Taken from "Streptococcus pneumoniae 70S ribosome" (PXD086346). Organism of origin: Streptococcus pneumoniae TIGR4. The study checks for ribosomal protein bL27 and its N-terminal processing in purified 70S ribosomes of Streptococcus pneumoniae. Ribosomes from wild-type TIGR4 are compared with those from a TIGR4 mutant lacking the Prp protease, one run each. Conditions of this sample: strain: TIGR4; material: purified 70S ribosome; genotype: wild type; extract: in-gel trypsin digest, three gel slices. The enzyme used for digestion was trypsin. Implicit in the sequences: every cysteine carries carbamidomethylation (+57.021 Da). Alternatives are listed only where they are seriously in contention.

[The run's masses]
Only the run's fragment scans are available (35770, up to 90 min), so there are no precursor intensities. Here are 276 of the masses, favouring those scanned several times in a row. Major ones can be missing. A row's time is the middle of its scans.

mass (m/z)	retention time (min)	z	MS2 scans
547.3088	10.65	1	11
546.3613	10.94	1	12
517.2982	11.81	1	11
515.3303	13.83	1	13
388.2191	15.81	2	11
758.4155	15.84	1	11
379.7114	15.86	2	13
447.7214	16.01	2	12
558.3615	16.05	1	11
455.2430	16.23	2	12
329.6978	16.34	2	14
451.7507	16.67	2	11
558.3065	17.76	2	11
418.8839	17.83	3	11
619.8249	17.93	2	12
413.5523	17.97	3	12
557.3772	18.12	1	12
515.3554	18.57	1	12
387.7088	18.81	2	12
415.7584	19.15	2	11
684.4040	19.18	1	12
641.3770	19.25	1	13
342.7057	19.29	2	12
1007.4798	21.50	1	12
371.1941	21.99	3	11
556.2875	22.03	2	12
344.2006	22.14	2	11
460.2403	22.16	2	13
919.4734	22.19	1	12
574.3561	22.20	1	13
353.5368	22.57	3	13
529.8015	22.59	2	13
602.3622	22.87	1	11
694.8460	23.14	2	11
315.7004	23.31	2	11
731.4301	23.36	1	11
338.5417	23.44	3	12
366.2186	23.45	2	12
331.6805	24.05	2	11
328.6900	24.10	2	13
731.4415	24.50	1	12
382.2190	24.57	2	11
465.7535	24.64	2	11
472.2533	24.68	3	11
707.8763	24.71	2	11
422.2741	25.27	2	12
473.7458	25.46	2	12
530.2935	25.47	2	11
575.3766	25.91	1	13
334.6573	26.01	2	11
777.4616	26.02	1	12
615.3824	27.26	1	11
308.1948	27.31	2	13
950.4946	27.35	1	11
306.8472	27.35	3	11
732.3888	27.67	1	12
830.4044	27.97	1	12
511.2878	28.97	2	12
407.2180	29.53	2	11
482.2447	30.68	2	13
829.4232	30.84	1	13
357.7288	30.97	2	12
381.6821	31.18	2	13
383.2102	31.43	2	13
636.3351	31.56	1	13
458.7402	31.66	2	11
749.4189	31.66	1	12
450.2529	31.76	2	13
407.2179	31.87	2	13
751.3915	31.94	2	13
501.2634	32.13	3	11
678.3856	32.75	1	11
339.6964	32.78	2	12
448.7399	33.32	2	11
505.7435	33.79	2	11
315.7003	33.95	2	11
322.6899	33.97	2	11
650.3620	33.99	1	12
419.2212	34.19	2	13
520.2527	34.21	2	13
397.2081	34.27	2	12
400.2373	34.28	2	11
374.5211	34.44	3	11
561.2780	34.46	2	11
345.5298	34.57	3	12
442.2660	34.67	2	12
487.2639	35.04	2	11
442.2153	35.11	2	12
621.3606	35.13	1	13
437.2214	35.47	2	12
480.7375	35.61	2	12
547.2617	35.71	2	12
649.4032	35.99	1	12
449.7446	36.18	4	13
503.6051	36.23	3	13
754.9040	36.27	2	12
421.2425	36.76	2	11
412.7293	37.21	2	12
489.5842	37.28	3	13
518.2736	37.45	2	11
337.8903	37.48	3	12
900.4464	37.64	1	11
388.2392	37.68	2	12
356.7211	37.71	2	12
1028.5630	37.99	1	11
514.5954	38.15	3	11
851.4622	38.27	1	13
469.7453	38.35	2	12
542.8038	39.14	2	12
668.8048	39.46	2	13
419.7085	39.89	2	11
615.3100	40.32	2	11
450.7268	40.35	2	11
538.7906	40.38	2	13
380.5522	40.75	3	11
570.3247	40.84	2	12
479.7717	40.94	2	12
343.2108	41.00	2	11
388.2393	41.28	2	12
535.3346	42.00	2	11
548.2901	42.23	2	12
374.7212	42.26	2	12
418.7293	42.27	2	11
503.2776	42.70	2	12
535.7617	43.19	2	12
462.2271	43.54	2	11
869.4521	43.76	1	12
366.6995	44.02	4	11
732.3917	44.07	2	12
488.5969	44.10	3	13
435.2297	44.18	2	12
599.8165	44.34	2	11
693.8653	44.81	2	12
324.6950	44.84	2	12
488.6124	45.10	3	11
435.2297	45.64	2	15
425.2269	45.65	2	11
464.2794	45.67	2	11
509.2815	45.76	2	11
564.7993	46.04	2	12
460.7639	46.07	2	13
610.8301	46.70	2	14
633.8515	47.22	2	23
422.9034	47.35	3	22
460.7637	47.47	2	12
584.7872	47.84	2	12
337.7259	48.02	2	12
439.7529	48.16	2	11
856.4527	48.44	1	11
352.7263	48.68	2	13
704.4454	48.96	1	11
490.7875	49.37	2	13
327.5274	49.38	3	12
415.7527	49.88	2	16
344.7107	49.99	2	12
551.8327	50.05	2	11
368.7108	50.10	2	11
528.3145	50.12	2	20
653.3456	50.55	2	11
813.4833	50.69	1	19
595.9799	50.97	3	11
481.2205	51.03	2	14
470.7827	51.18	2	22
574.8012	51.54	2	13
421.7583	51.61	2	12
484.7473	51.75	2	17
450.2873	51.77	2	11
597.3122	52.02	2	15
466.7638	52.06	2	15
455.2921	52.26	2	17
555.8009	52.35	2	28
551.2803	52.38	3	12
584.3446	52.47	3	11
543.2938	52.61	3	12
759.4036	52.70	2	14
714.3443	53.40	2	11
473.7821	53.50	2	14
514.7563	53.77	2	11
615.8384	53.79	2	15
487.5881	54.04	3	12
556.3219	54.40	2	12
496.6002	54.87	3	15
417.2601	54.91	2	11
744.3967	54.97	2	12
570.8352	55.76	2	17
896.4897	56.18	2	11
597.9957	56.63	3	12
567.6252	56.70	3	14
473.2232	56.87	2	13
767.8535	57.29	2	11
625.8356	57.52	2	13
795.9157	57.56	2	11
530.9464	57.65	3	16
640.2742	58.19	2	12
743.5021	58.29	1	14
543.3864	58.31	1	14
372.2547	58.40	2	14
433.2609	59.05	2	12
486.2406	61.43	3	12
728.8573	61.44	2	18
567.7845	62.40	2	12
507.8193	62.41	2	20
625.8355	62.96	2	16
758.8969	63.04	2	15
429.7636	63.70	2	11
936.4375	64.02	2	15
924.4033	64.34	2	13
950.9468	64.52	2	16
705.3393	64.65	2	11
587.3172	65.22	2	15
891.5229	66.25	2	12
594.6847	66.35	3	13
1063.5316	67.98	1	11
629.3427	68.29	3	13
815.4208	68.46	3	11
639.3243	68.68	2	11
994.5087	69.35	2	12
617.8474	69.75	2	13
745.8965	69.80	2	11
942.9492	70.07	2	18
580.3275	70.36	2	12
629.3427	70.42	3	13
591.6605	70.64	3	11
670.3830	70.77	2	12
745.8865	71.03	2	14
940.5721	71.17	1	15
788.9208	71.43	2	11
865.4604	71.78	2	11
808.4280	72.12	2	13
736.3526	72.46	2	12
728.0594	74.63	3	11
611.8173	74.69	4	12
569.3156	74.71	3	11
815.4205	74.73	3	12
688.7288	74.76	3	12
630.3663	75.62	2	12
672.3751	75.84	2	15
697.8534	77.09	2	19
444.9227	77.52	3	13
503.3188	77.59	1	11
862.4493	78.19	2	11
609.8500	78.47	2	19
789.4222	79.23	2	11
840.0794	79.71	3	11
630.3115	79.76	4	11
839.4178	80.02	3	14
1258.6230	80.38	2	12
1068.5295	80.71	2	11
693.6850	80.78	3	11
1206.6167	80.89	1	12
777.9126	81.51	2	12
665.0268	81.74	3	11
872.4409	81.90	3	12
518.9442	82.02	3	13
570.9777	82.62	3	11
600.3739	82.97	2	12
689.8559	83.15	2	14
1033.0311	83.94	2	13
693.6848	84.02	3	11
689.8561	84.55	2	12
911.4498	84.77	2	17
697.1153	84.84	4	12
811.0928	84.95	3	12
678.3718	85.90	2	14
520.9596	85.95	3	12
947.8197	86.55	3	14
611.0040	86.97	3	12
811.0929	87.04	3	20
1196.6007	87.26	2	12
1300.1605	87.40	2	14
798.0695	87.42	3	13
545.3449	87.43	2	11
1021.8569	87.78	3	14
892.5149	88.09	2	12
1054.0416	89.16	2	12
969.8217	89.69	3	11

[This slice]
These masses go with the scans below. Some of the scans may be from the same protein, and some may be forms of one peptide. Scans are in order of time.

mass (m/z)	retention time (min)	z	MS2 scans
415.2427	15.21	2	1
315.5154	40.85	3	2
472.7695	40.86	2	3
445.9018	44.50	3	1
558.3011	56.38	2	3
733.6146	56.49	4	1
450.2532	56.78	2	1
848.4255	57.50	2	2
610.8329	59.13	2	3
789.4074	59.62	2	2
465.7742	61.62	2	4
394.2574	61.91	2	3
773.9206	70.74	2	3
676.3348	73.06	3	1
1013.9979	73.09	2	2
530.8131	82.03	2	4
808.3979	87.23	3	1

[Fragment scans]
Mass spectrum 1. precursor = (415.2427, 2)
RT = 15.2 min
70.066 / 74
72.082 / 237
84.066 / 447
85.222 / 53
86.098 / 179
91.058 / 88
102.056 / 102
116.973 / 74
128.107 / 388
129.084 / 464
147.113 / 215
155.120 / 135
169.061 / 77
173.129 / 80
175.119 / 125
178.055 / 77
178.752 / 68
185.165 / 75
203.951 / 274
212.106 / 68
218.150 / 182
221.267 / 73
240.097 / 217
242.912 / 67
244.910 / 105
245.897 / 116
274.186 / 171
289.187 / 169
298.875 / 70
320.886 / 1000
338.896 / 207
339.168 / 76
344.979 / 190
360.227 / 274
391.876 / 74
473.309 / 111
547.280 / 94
Fragment annotation: 147.113 [y1 +K]; 218.150 [y2 +A]; 289.187 [y3 +A]; 360.227 [y4 +A]; 473.309 [y5 +I]; 240.097 [b2-H2O]; 339.168 [b3-H2O]; 102.056 [a1]; 72.082 [imm. V]; 86.098 [imm. L/I]
Peptide: EQVIAAAK
Match confidence: 0.99

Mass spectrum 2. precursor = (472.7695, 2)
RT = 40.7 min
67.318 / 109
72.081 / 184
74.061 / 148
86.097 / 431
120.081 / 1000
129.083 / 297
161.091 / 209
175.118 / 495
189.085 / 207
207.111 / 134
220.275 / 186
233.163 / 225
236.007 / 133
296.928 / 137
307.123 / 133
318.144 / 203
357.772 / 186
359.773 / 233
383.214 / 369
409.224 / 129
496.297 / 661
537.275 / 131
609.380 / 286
Fragment annotation: 175.118 [y1 +R]; 383.214 [y3 +AH]; 496.297 [y4 +I]; 609.380 [y5 +I]; 189.085 [b2 +TS]; 318.144 [b3-H2O]; 74.061 [a1]; 161.091 [a2]; 86.097 [imm. L/I]; 120.081 [imm. F]
Peptide: TSFIIAHR
Match confidence: 0.99

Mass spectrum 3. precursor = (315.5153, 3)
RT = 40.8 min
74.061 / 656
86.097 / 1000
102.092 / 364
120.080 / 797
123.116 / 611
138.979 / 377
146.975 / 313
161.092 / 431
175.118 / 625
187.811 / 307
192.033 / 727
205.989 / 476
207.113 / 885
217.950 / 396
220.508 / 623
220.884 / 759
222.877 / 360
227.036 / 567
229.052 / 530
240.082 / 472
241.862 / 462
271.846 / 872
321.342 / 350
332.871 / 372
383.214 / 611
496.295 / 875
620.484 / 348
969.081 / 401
Same neutral mass as scan 2, in a different charge state and at about the same time. Shared peaks include scan 2's y1, y3 and y4.
Fragment annotation: 175.118 [y1 +R]; 383.214 [y3 +AH]; 496.295 [y4 +I]; 74.061 [a1]; 161.092 [a2]; 86.097 [imm. L/I]; 120.080 [imm. F]
Peptide: TSFIIAHR
Match confidence: 0.90

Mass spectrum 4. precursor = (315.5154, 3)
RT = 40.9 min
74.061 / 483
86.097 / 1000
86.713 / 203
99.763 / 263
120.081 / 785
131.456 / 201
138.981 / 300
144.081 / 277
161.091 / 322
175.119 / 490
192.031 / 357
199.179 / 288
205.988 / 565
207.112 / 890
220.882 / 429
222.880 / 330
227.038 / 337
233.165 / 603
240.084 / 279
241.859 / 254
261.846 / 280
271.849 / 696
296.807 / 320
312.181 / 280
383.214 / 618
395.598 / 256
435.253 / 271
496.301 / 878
Same neutral mass as scan 2, in a different charge state and at about the same time. Shared peaks include that scan's y1, y3 and y4.
Fragment annotation: 175.119 [y1 +R]; 312.181 [y2 +H]; 383.214 [y3 +A]; 496.301 [y4 +I]; 74.061 [a1]; 161.091 [a2]; 86.097 [imm. L/I]; 120.081 [imm. F]
Peptide: TSFIIAHR
Match confidence: 0.98

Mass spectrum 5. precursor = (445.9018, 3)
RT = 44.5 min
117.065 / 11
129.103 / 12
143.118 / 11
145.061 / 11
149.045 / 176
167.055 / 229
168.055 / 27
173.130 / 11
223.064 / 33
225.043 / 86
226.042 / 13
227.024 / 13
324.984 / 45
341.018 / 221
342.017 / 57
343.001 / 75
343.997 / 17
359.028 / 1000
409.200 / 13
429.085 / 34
Fragment annotation: 145.061 [b2 +SG]; 129.103 [y1-H2O]; 117.065 [a2]
Peptide: SGEISYLRPDAK
Match confidence: 0.60

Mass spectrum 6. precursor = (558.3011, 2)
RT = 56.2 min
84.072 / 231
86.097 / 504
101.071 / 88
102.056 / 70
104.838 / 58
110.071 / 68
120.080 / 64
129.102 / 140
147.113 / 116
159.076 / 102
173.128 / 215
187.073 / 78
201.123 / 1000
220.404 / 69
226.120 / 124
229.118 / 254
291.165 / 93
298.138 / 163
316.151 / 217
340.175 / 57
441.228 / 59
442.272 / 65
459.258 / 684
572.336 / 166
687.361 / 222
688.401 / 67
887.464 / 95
Fragment annotation: 147.113 [y1 +K]; 291.165 [y3 +GS]; 459.258 [y5 +PA]; 572.336 [y6 +I]; 687.361 [y7 +D]; 229.118 [b2 +DL]; 316.151 [b3 +S]; 129.102 [y1-H2O]; 298.138 [b3-H2O]; 201.123 [a2]; 226.120 [internal-PAG]; 86.097 [imm. L/I]
Peptide: DLSIDIPAGSK
Match confidence: 0.99

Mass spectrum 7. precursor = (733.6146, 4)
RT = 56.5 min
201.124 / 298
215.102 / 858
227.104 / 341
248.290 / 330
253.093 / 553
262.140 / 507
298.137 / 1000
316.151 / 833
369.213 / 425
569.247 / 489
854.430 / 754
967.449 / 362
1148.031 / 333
Fragment annotation: 262.140 [y2 +DK]; 854.430 [y7]; 215.102 [b2 +VD]; 316.151 [b3 +T]; 298.137 [b3-H2O]; 201.124 [internal-TV]; 227.104 [internal-PE]; 253.093 [internal-HD]
Peptide: VDTVVISTQHDPEATNEQIHQDVIDK
Match confidence: 0.60

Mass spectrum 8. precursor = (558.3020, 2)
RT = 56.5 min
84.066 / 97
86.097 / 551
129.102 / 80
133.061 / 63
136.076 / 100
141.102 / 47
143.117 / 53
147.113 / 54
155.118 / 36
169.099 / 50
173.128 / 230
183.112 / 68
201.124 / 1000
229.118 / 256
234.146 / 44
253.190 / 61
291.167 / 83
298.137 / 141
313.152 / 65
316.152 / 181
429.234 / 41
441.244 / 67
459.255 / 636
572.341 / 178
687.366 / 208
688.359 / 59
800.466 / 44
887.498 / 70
The same precursor as scan 6 and at about the same time. The peaks in common include scan 6's b2, b3, y1, y3, y5, y6 and y7.
Fragment annotation: 147.113 [y1 +K]; 234.146 [y2 +S]; 291.167 [y3 +G]; 459.255 [y5 +PA]; 572.341 [y6 +I]; 687.366 [y7 +D]; 800.466 [y8 +I]; 887.498 [y9 +S]; 229.118 [b2 +DL]; 316.152 [b3 +S]; 429.234 [b4 +I]; 129.102 [y1-H2O]; 441.244 [y5-H2O]; 298.137 [b3-H2O]; 201.124 [a2]; 141.102 [internal-PA-CO]; 169.099 [internal-PA]; 313.152 [internal-PAGS]; 86.097 [imm. L/I]
Peptide: DLSIDIPAGSK
Match confidence: 0.99

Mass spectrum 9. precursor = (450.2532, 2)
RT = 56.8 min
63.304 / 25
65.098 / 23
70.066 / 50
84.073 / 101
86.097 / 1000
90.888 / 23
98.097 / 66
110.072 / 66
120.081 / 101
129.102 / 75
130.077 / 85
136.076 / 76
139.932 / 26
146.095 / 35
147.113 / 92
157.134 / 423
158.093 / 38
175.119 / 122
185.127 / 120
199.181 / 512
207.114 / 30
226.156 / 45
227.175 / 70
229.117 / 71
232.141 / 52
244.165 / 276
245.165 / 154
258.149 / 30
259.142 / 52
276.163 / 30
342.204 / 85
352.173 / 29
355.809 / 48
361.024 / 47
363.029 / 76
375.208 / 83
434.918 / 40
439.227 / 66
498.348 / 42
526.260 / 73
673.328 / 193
Fragment annotation: 175.119 [y1 +R]; 276.163 [y2 +T]; 439.227 [y3 +Y]; 526.260 [y4 +S]; 673.328 [y5 +F]; 227.175 [b2 +LI]; 158.093 [y1-NH3]; 259.142 [y2-NH3]; 199.181 [a2]; 86.097 [imm. L/I]; 120.081 [imm. F]; 136.076 [imm. Y]
Peptide: LIFSYTR
Match confidence: 0.99

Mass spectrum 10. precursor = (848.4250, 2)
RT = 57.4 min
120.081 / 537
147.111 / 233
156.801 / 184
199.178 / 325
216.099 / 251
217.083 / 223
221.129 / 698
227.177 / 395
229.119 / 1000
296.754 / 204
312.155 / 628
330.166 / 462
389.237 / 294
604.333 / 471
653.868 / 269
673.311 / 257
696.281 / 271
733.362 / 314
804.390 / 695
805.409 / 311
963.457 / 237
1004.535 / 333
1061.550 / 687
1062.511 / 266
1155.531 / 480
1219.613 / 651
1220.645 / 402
Fragment annotation: 147.111 [y1 +K]; 389.237 [y3 +LE]; 604.333 [y5 +SQ]; 733.362 [y6 +E]; 1004.535 [y9 +TVA]; 1061.550 [y10 +G]; 1219.613 [y12 +GT]; 229.119 [b2 +ID]; 330.166 [b3 +T]; 312.155 [b3-H2O]; 216.099 [internal-SQ]; 217.083 [internal-DT]; 120.081 [imm. F]
Peptide: IDTFGTGTVAESQLEK
Match confidence: 0.99

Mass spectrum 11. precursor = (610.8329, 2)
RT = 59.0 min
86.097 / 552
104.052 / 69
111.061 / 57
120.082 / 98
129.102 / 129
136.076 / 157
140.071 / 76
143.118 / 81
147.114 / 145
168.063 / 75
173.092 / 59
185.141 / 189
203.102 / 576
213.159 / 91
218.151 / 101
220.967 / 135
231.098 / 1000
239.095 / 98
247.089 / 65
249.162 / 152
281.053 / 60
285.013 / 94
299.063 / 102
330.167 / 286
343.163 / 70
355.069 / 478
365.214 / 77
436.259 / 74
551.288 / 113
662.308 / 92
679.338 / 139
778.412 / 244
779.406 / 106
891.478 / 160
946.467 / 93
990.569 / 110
Fragment annotation: 147.114 [y1 +K]; 218.151 [y2 +A]; 365.214 [y3 +F]; 436.259 [y4 +A]; 551.288 [y5 +D]; 679.338 [y6 +Q]; 778.412 [y7 +V]; 891.478 [y8 +L]; 990.569 [y9 +V]; 231.098 [b2 +TE]; 330.167 [b3 +V]; 129.102 [y1-H2O]; 662.308 [y6-NH3]; 203.102 [a2]; 213.159 [internal-VL]; 343.163 [internal-VQD]; 86.097 [imm. L/I]; 120.082 [imm. F]
Peptide: TEVLVQDAFAK
Match confidence: 0.99

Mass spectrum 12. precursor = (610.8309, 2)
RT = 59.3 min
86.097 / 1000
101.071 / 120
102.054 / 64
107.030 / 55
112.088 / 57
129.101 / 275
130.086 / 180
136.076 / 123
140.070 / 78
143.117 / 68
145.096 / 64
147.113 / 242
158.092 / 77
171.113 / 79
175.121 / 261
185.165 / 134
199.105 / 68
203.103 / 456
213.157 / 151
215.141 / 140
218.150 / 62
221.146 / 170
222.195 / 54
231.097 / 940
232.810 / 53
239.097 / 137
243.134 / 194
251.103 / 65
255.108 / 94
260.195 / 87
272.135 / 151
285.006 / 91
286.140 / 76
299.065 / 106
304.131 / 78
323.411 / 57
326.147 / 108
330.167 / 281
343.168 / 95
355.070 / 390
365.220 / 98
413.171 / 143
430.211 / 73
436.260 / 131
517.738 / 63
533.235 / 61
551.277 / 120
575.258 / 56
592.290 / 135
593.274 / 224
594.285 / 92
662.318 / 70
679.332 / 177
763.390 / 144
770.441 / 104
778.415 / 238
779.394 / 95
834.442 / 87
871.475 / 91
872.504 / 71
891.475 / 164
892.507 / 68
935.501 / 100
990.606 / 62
Same precursor as scan 11 and at about the same time. The peaks in common include scan 11's b3, y1, y2, y3, y4, y5, y6 and y7.
Fragment annotation: 147.113 [y1 +K]; 218.150 [y2 +A]; 365.220 [y3 +F]; 436.260 [y4 +A]; 551.277 [y5 +D]; 679.332 [y6 +Q]; 778.415 [y7 +V]; 231.097 [b2 +TE]; 330.167 [b3 +V]; 129.101 [y1-H2O]; 130.086 [y1-NH3]; 662.318 [y6-NH3]; 203.103 [a2]; 86.097 [imm. L/I]; 101.071 [imm. Q]; 102.054 [imm. E]
Peptide: TEVLVQDAFAK
Match confidence: 0.99

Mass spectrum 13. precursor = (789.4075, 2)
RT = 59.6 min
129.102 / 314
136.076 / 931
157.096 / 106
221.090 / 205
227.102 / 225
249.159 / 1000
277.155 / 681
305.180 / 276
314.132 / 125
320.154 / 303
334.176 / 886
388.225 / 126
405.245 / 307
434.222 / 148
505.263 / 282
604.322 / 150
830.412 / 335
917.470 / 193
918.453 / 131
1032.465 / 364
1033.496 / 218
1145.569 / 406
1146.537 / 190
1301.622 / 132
Fragment annotation: 305.180 [y3 +TGK]; 434.222 [y4 +E]; 505.263 [y5 +A]; 604.322 [y6 +V]; 830.412 [y8 +PE]; 917.470 [y9 +S]; 1032.465 [y10 +D]; 1145.569 [y11 +L]; 277.155 [b2 +IY]; 334.176 [b3 +G]; 129.102 [y1-H2O]; 249.159 [a2]; 157.096 [internal-GV]; 221.090 [internal-YG]; 227.102 [internal-PE]; 314.132 [internal-SPE]; 136.076 [imm. Y]
Peptide: IYGVLDSPEVAETGK
Match confidence: 0.99

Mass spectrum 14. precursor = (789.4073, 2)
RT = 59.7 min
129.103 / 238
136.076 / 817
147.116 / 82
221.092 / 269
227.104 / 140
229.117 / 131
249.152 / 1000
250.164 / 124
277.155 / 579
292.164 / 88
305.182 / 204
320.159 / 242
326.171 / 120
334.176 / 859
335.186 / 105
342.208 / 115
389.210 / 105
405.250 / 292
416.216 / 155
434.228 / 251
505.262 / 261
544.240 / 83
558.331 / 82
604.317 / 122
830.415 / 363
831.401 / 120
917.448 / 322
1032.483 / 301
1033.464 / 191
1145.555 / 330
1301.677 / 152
Same precursor as scan 13 and at about the same time. Shared peaks include scan 13's b2, b3, y3, y4, y5, y8, y10 and y11.
Fragment annotation: 305.182 [y3 +TGK]; 434.228 [y4 +E]; 505.262 [y5 +A]; 830.415 [y8 +PEV]; 917.448 [y9 +S]; 1032.483 [y10 +D]; 1145.555 [y11 +L]; 1301.677 [y13 +GV]; 277.155 [b2 +IY]; 334.176 [b3 +G]; 129.103 [y1-H2O]; 416.216 [y4-H2O]; 221.092 [internal-YG]; 227.104 [internal-PE]; 229.117 [internal-LD]; 320.159 [internal-YGV]; 326.171 [internal-PEV]; 136.076 [imm. Y]
Peptide: IYGVLDSPEVAETGK
Match confidence: 0.99

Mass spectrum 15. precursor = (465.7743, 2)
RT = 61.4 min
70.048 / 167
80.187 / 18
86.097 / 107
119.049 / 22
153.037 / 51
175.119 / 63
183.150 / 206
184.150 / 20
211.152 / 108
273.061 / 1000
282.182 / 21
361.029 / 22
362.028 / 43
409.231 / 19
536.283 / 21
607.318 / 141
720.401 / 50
Fragment annotation: 175.119 [y1 +R]; 536.283 [y4 +FVD]; 607.318 [y5 +A]; 720.401 [y6 +I]; 409.231 [y7++ +P]; 183.150 [a2]; 282.182 [internal-PIA]; 86.097 [imm. L/I]
Peptide: LPIAFVDR
Match confidence: 0.99

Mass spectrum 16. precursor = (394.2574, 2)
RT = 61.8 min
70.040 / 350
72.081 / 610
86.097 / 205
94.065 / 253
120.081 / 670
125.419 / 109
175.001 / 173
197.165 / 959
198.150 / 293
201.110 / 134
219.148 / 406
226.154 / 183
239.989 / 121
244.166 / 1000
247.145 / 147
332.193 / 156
Fragment annotation: 244.166 [y2 +PK]; 247.145 [b2 +VF]; 226.154 [y2-H2O]; 219.148 [a2]; 72.081 [imm. V]; 86.097 [imm. L/I]; 120.081 [imm. F]
Peptide: VFLAIPK
Match confidence: 0.80

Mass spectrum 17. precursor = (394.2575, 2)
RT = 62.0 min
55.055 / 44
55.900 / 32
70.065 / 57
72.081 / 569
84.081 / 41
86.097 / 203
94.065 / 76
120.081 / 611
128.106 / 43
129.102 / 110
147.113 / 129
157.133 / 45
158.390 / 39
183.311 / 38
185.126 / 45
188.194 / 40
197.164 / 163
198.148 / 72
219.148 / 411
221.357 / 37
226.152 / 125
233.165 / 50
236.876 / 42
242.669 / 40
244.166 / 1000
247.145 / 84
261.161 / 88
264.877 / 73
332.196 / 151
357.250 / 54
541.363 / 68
Fragment annotation: 147.113 [y1 +K]; 244.166 [y2 +P]; 357.250 [y3 +I]; 247.145 [b2 +VF]; 129.102 [y1-H2O]; 219.148 [a2]; 233.165 [internal-FL-CO]; 261.161 [internal-FL]; 332.196 [internal-FLA]; 70.065 [imm. P]; 72.081 [imm. V]; 84.081 [imm. K-NH3]; 86.097 [imm. L/I]; 120.081 [imm. F]
Peptide: VFLAIPK
Match confidence: 0.90

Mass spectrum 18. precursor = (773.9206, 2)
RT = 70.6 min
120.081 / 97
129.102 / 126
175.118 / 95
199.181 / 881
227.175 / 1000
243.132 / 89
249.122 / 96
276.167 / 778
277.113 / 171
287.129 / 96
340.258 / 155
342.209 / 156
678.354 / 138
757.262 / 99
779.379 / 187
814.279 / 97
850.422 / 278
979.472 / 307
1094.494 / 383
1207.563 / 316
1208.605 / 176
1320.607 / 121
Fragment annotation: 175.118 [y1 +R]; 276.167 [y2 +T]; 678.354 [y6]; 779.379 [y7 +T]; 850.422 [y8 +A]; 979.472 [y9 +E]; 1094.494 [y10 +D]; 1207.563 [y11 +L]; 227.175 [b2 +IL]; 340.258 [b3 +I]; 199.181 [a2]
Peptide: ILILDEATSSIDTR
Match confidence: 0.99

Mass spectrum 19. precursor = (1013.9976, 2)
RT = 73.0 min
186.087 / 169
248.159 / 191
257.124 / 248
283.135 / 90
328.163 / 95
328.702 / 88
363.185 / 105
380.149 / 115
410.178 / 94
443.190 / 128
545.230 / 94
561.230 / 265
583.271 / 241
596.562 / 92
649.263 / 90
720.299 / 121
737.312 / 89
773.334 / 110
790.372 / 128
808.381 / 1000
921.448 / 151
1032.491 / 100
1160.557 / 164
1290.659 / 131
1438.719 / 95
Fragment annotation: 248.159 [y2 +TK]; 363.185 [y3 +D]; 583.271 [y5 +GY]; 808.381 [y7 +PQ]; 1290.659 [y11]; 257.124 [b3 +AAN]; 328.163 [b4 +A]; 443.190 [b5 +D]; 737.312 [b7 +FF]; 790.372 [y7-H2O]; 1032.491 [y9-NH3]; 1160.557 [y10-NH3]; 720.299 [b7-NH3]; 186.087 [internal-AN]; 561.230 [internal-PQGYD]
Peptide: AANADFFIQQLPQGYDTK
Match confidence: 0.90

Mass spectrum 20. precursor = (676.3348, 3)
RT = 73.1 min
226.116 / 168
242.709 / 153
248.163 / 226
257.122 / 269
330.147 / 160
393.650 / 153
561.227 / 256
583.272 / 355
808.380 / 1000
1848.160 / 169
Same neutral mass as scan 19, in a different charge state and at about the same time. Shared peaks include scan 19's b3, y2, y5 and y7.
Fragment annotation: 248.163 [y2 +TK]; 583.272 [y5 +GYD]; 808.380 [y7 +PQ]; 257.122 [b3 +AAN]; 561.227 [internal-PQGYD]
Peptide: AANADFFIQQLPQGYDTK
Match confidence: 0.60

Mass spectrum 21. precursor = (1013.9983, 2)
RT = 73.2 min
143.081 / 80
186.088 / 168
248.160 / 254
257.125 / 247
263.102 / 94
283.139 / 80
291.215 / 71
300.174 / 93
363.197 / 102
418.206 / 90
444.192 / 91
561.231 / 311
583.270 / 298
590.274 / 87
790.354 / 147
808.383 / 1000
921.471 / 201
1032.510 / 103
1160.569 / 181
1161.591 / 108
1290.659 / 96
The same precursor as scan 19 and at about the same time. Shared peaks include that scan's b3, y2, y5, y7 and y11.
Fragment annotation: 248.160 [y2 +TK]; 583.270 [y5 +GYD]; 808.383 [y7 +PQ]; 921.471 [y8 +L]; 1290.659 [y11 +IQQ]; 143.081 [b2 +AA]; 257.125 [b3 +N]; 186.088 [internal-AN]; 263.102 [internal-DF]; 283.139 [internal-PQG]; 561.231 [internal-PQGYD]
Peptide: AANADFFIQQLPQGYDTK
Match confidence: 0.90

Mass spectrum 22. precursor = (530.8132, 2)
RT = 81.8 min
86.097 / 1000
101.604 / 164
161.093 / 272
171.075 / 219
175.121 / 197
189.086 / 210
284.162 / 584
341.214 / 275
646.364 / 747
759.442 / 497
Fragment annotation: 175.121 [y1 +R]; 646.364 [y5]; 759.442 [y6 +I]; 189.086 [b2 +ST]; 171.075 [b2-H2O]; 284.162 [b3-H2O]; 161.093 [a2]; 86.097 [imm. L/I]
Peptide: STLINLLMR
Match confidence: 0.99

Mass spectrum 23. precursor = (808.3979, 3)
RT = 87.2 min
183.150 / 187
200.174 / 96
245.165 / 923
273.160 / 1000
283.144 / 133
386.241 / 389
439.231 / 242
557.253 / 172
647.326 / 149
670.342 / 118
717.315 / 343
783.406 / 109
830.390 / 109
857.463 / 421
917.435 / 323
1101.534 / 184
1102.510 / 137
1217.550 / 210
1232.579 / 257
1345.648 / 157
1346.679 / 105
Fragment annotation: 439.231 [y3 +YTR]; 717.315 [y5 +YD]; 830.390 [y6 +I]; 917.435 [y7 +S]; 1102.510 [y9 +GQ]; 1217.550 [y10 +D]; 283.144 [a2]; 557.253 [internal-PISSGD]
Peptide: FYPISSGDILLDGQSIYDYTR
Match confidence: 0.90

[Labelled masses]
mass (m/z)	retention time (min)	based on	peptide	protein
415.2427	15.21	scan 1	EQVIAAAK	ABC transporter, ATP-binding/permease protein (A0A0H2UQN6)
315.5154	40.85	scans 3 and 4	TSFIIAHR	ABC transporter, ATP-binding/permease protein (A0A0H2UQN6)
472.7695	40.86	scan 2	TSFIIAHR	ABC transporter, ATP-binding/permease protein (A0A0H2UQN6)
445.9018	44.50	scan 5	SGEISYLRPDAK (uncertain)	metK, if the peptide is right
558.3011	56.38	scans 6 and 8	DLSIDIPAGSK	ABC transporter, ATP-binding/permease protein (A0A0H2UQN6)
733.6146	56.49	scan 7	VDTVVISTQHDPEATNEQIHQDVIDK (uncertain)	metK, if the peptide is right
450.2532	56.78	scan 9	LIFSYTR	ABC transporter, ATP-binding/permease protein (A0A0H2UQN6)
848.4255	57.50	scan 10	IDTFGTGTVAESQLEK	metK
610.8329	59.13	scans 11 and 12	TEVLVQDAFAK	ABC transporter, ATP-binding/permease protein (A0A0H2UQN6)
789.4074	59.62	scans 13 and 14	IYGVLDSPEVAETGK	ABC transporter, ATP-binding/permease protein (A0A0H2UQN6)
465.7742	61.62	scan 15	LPIAFVDR	ABC transporter, ATP-binding/permease protein (A0A0H2UQN6)
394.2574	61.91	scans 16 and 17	VFLAIPK	ABC transporter, ATP-binding/permease protein (A0A0H2UQN6)
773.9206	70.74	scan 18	ILILDEATSSIDTR	ABC transporter, ATP-binding/permease protein (A0A0H2UQN6)
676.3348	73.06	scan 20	AANADFFIQQLPQGYDTK (uncertain)	ABC transporter, ATP-binding/permease protein (A0A0H2UQN6), if the peptide is right
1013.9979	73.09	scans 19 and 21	AANADFFIQQLPQGYDTK	ABC transporter, ATP-binding/permease protein (A0A0H2UQN6)
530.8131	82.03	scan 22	STLINLLMR	ABC transporter, ATP-binding/permease protein (A0A0H2UQN6)
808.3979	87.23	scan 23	FYPISSGDILLDGQSIYDYTR	ABC transporter, ATP-binding/permease protein (A0A0H2UQN6)

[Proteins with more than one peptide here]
- Scans 1, 2, 3, 4, 6, 8, 9, 11, 12, 13, 14, 15, 17, 18, 19, 21, 22 and 23: 12 peptides of ABC transporter, ATP-binding/permease protein (SP_1357, A0A0H2UQN6). These scans cover residues 102-108, 121-128, 329-343, 374-384, 396-425, 460-485, 506-537 and 543-550 of its 596 residues. Scans 16 and 20 may belong here too.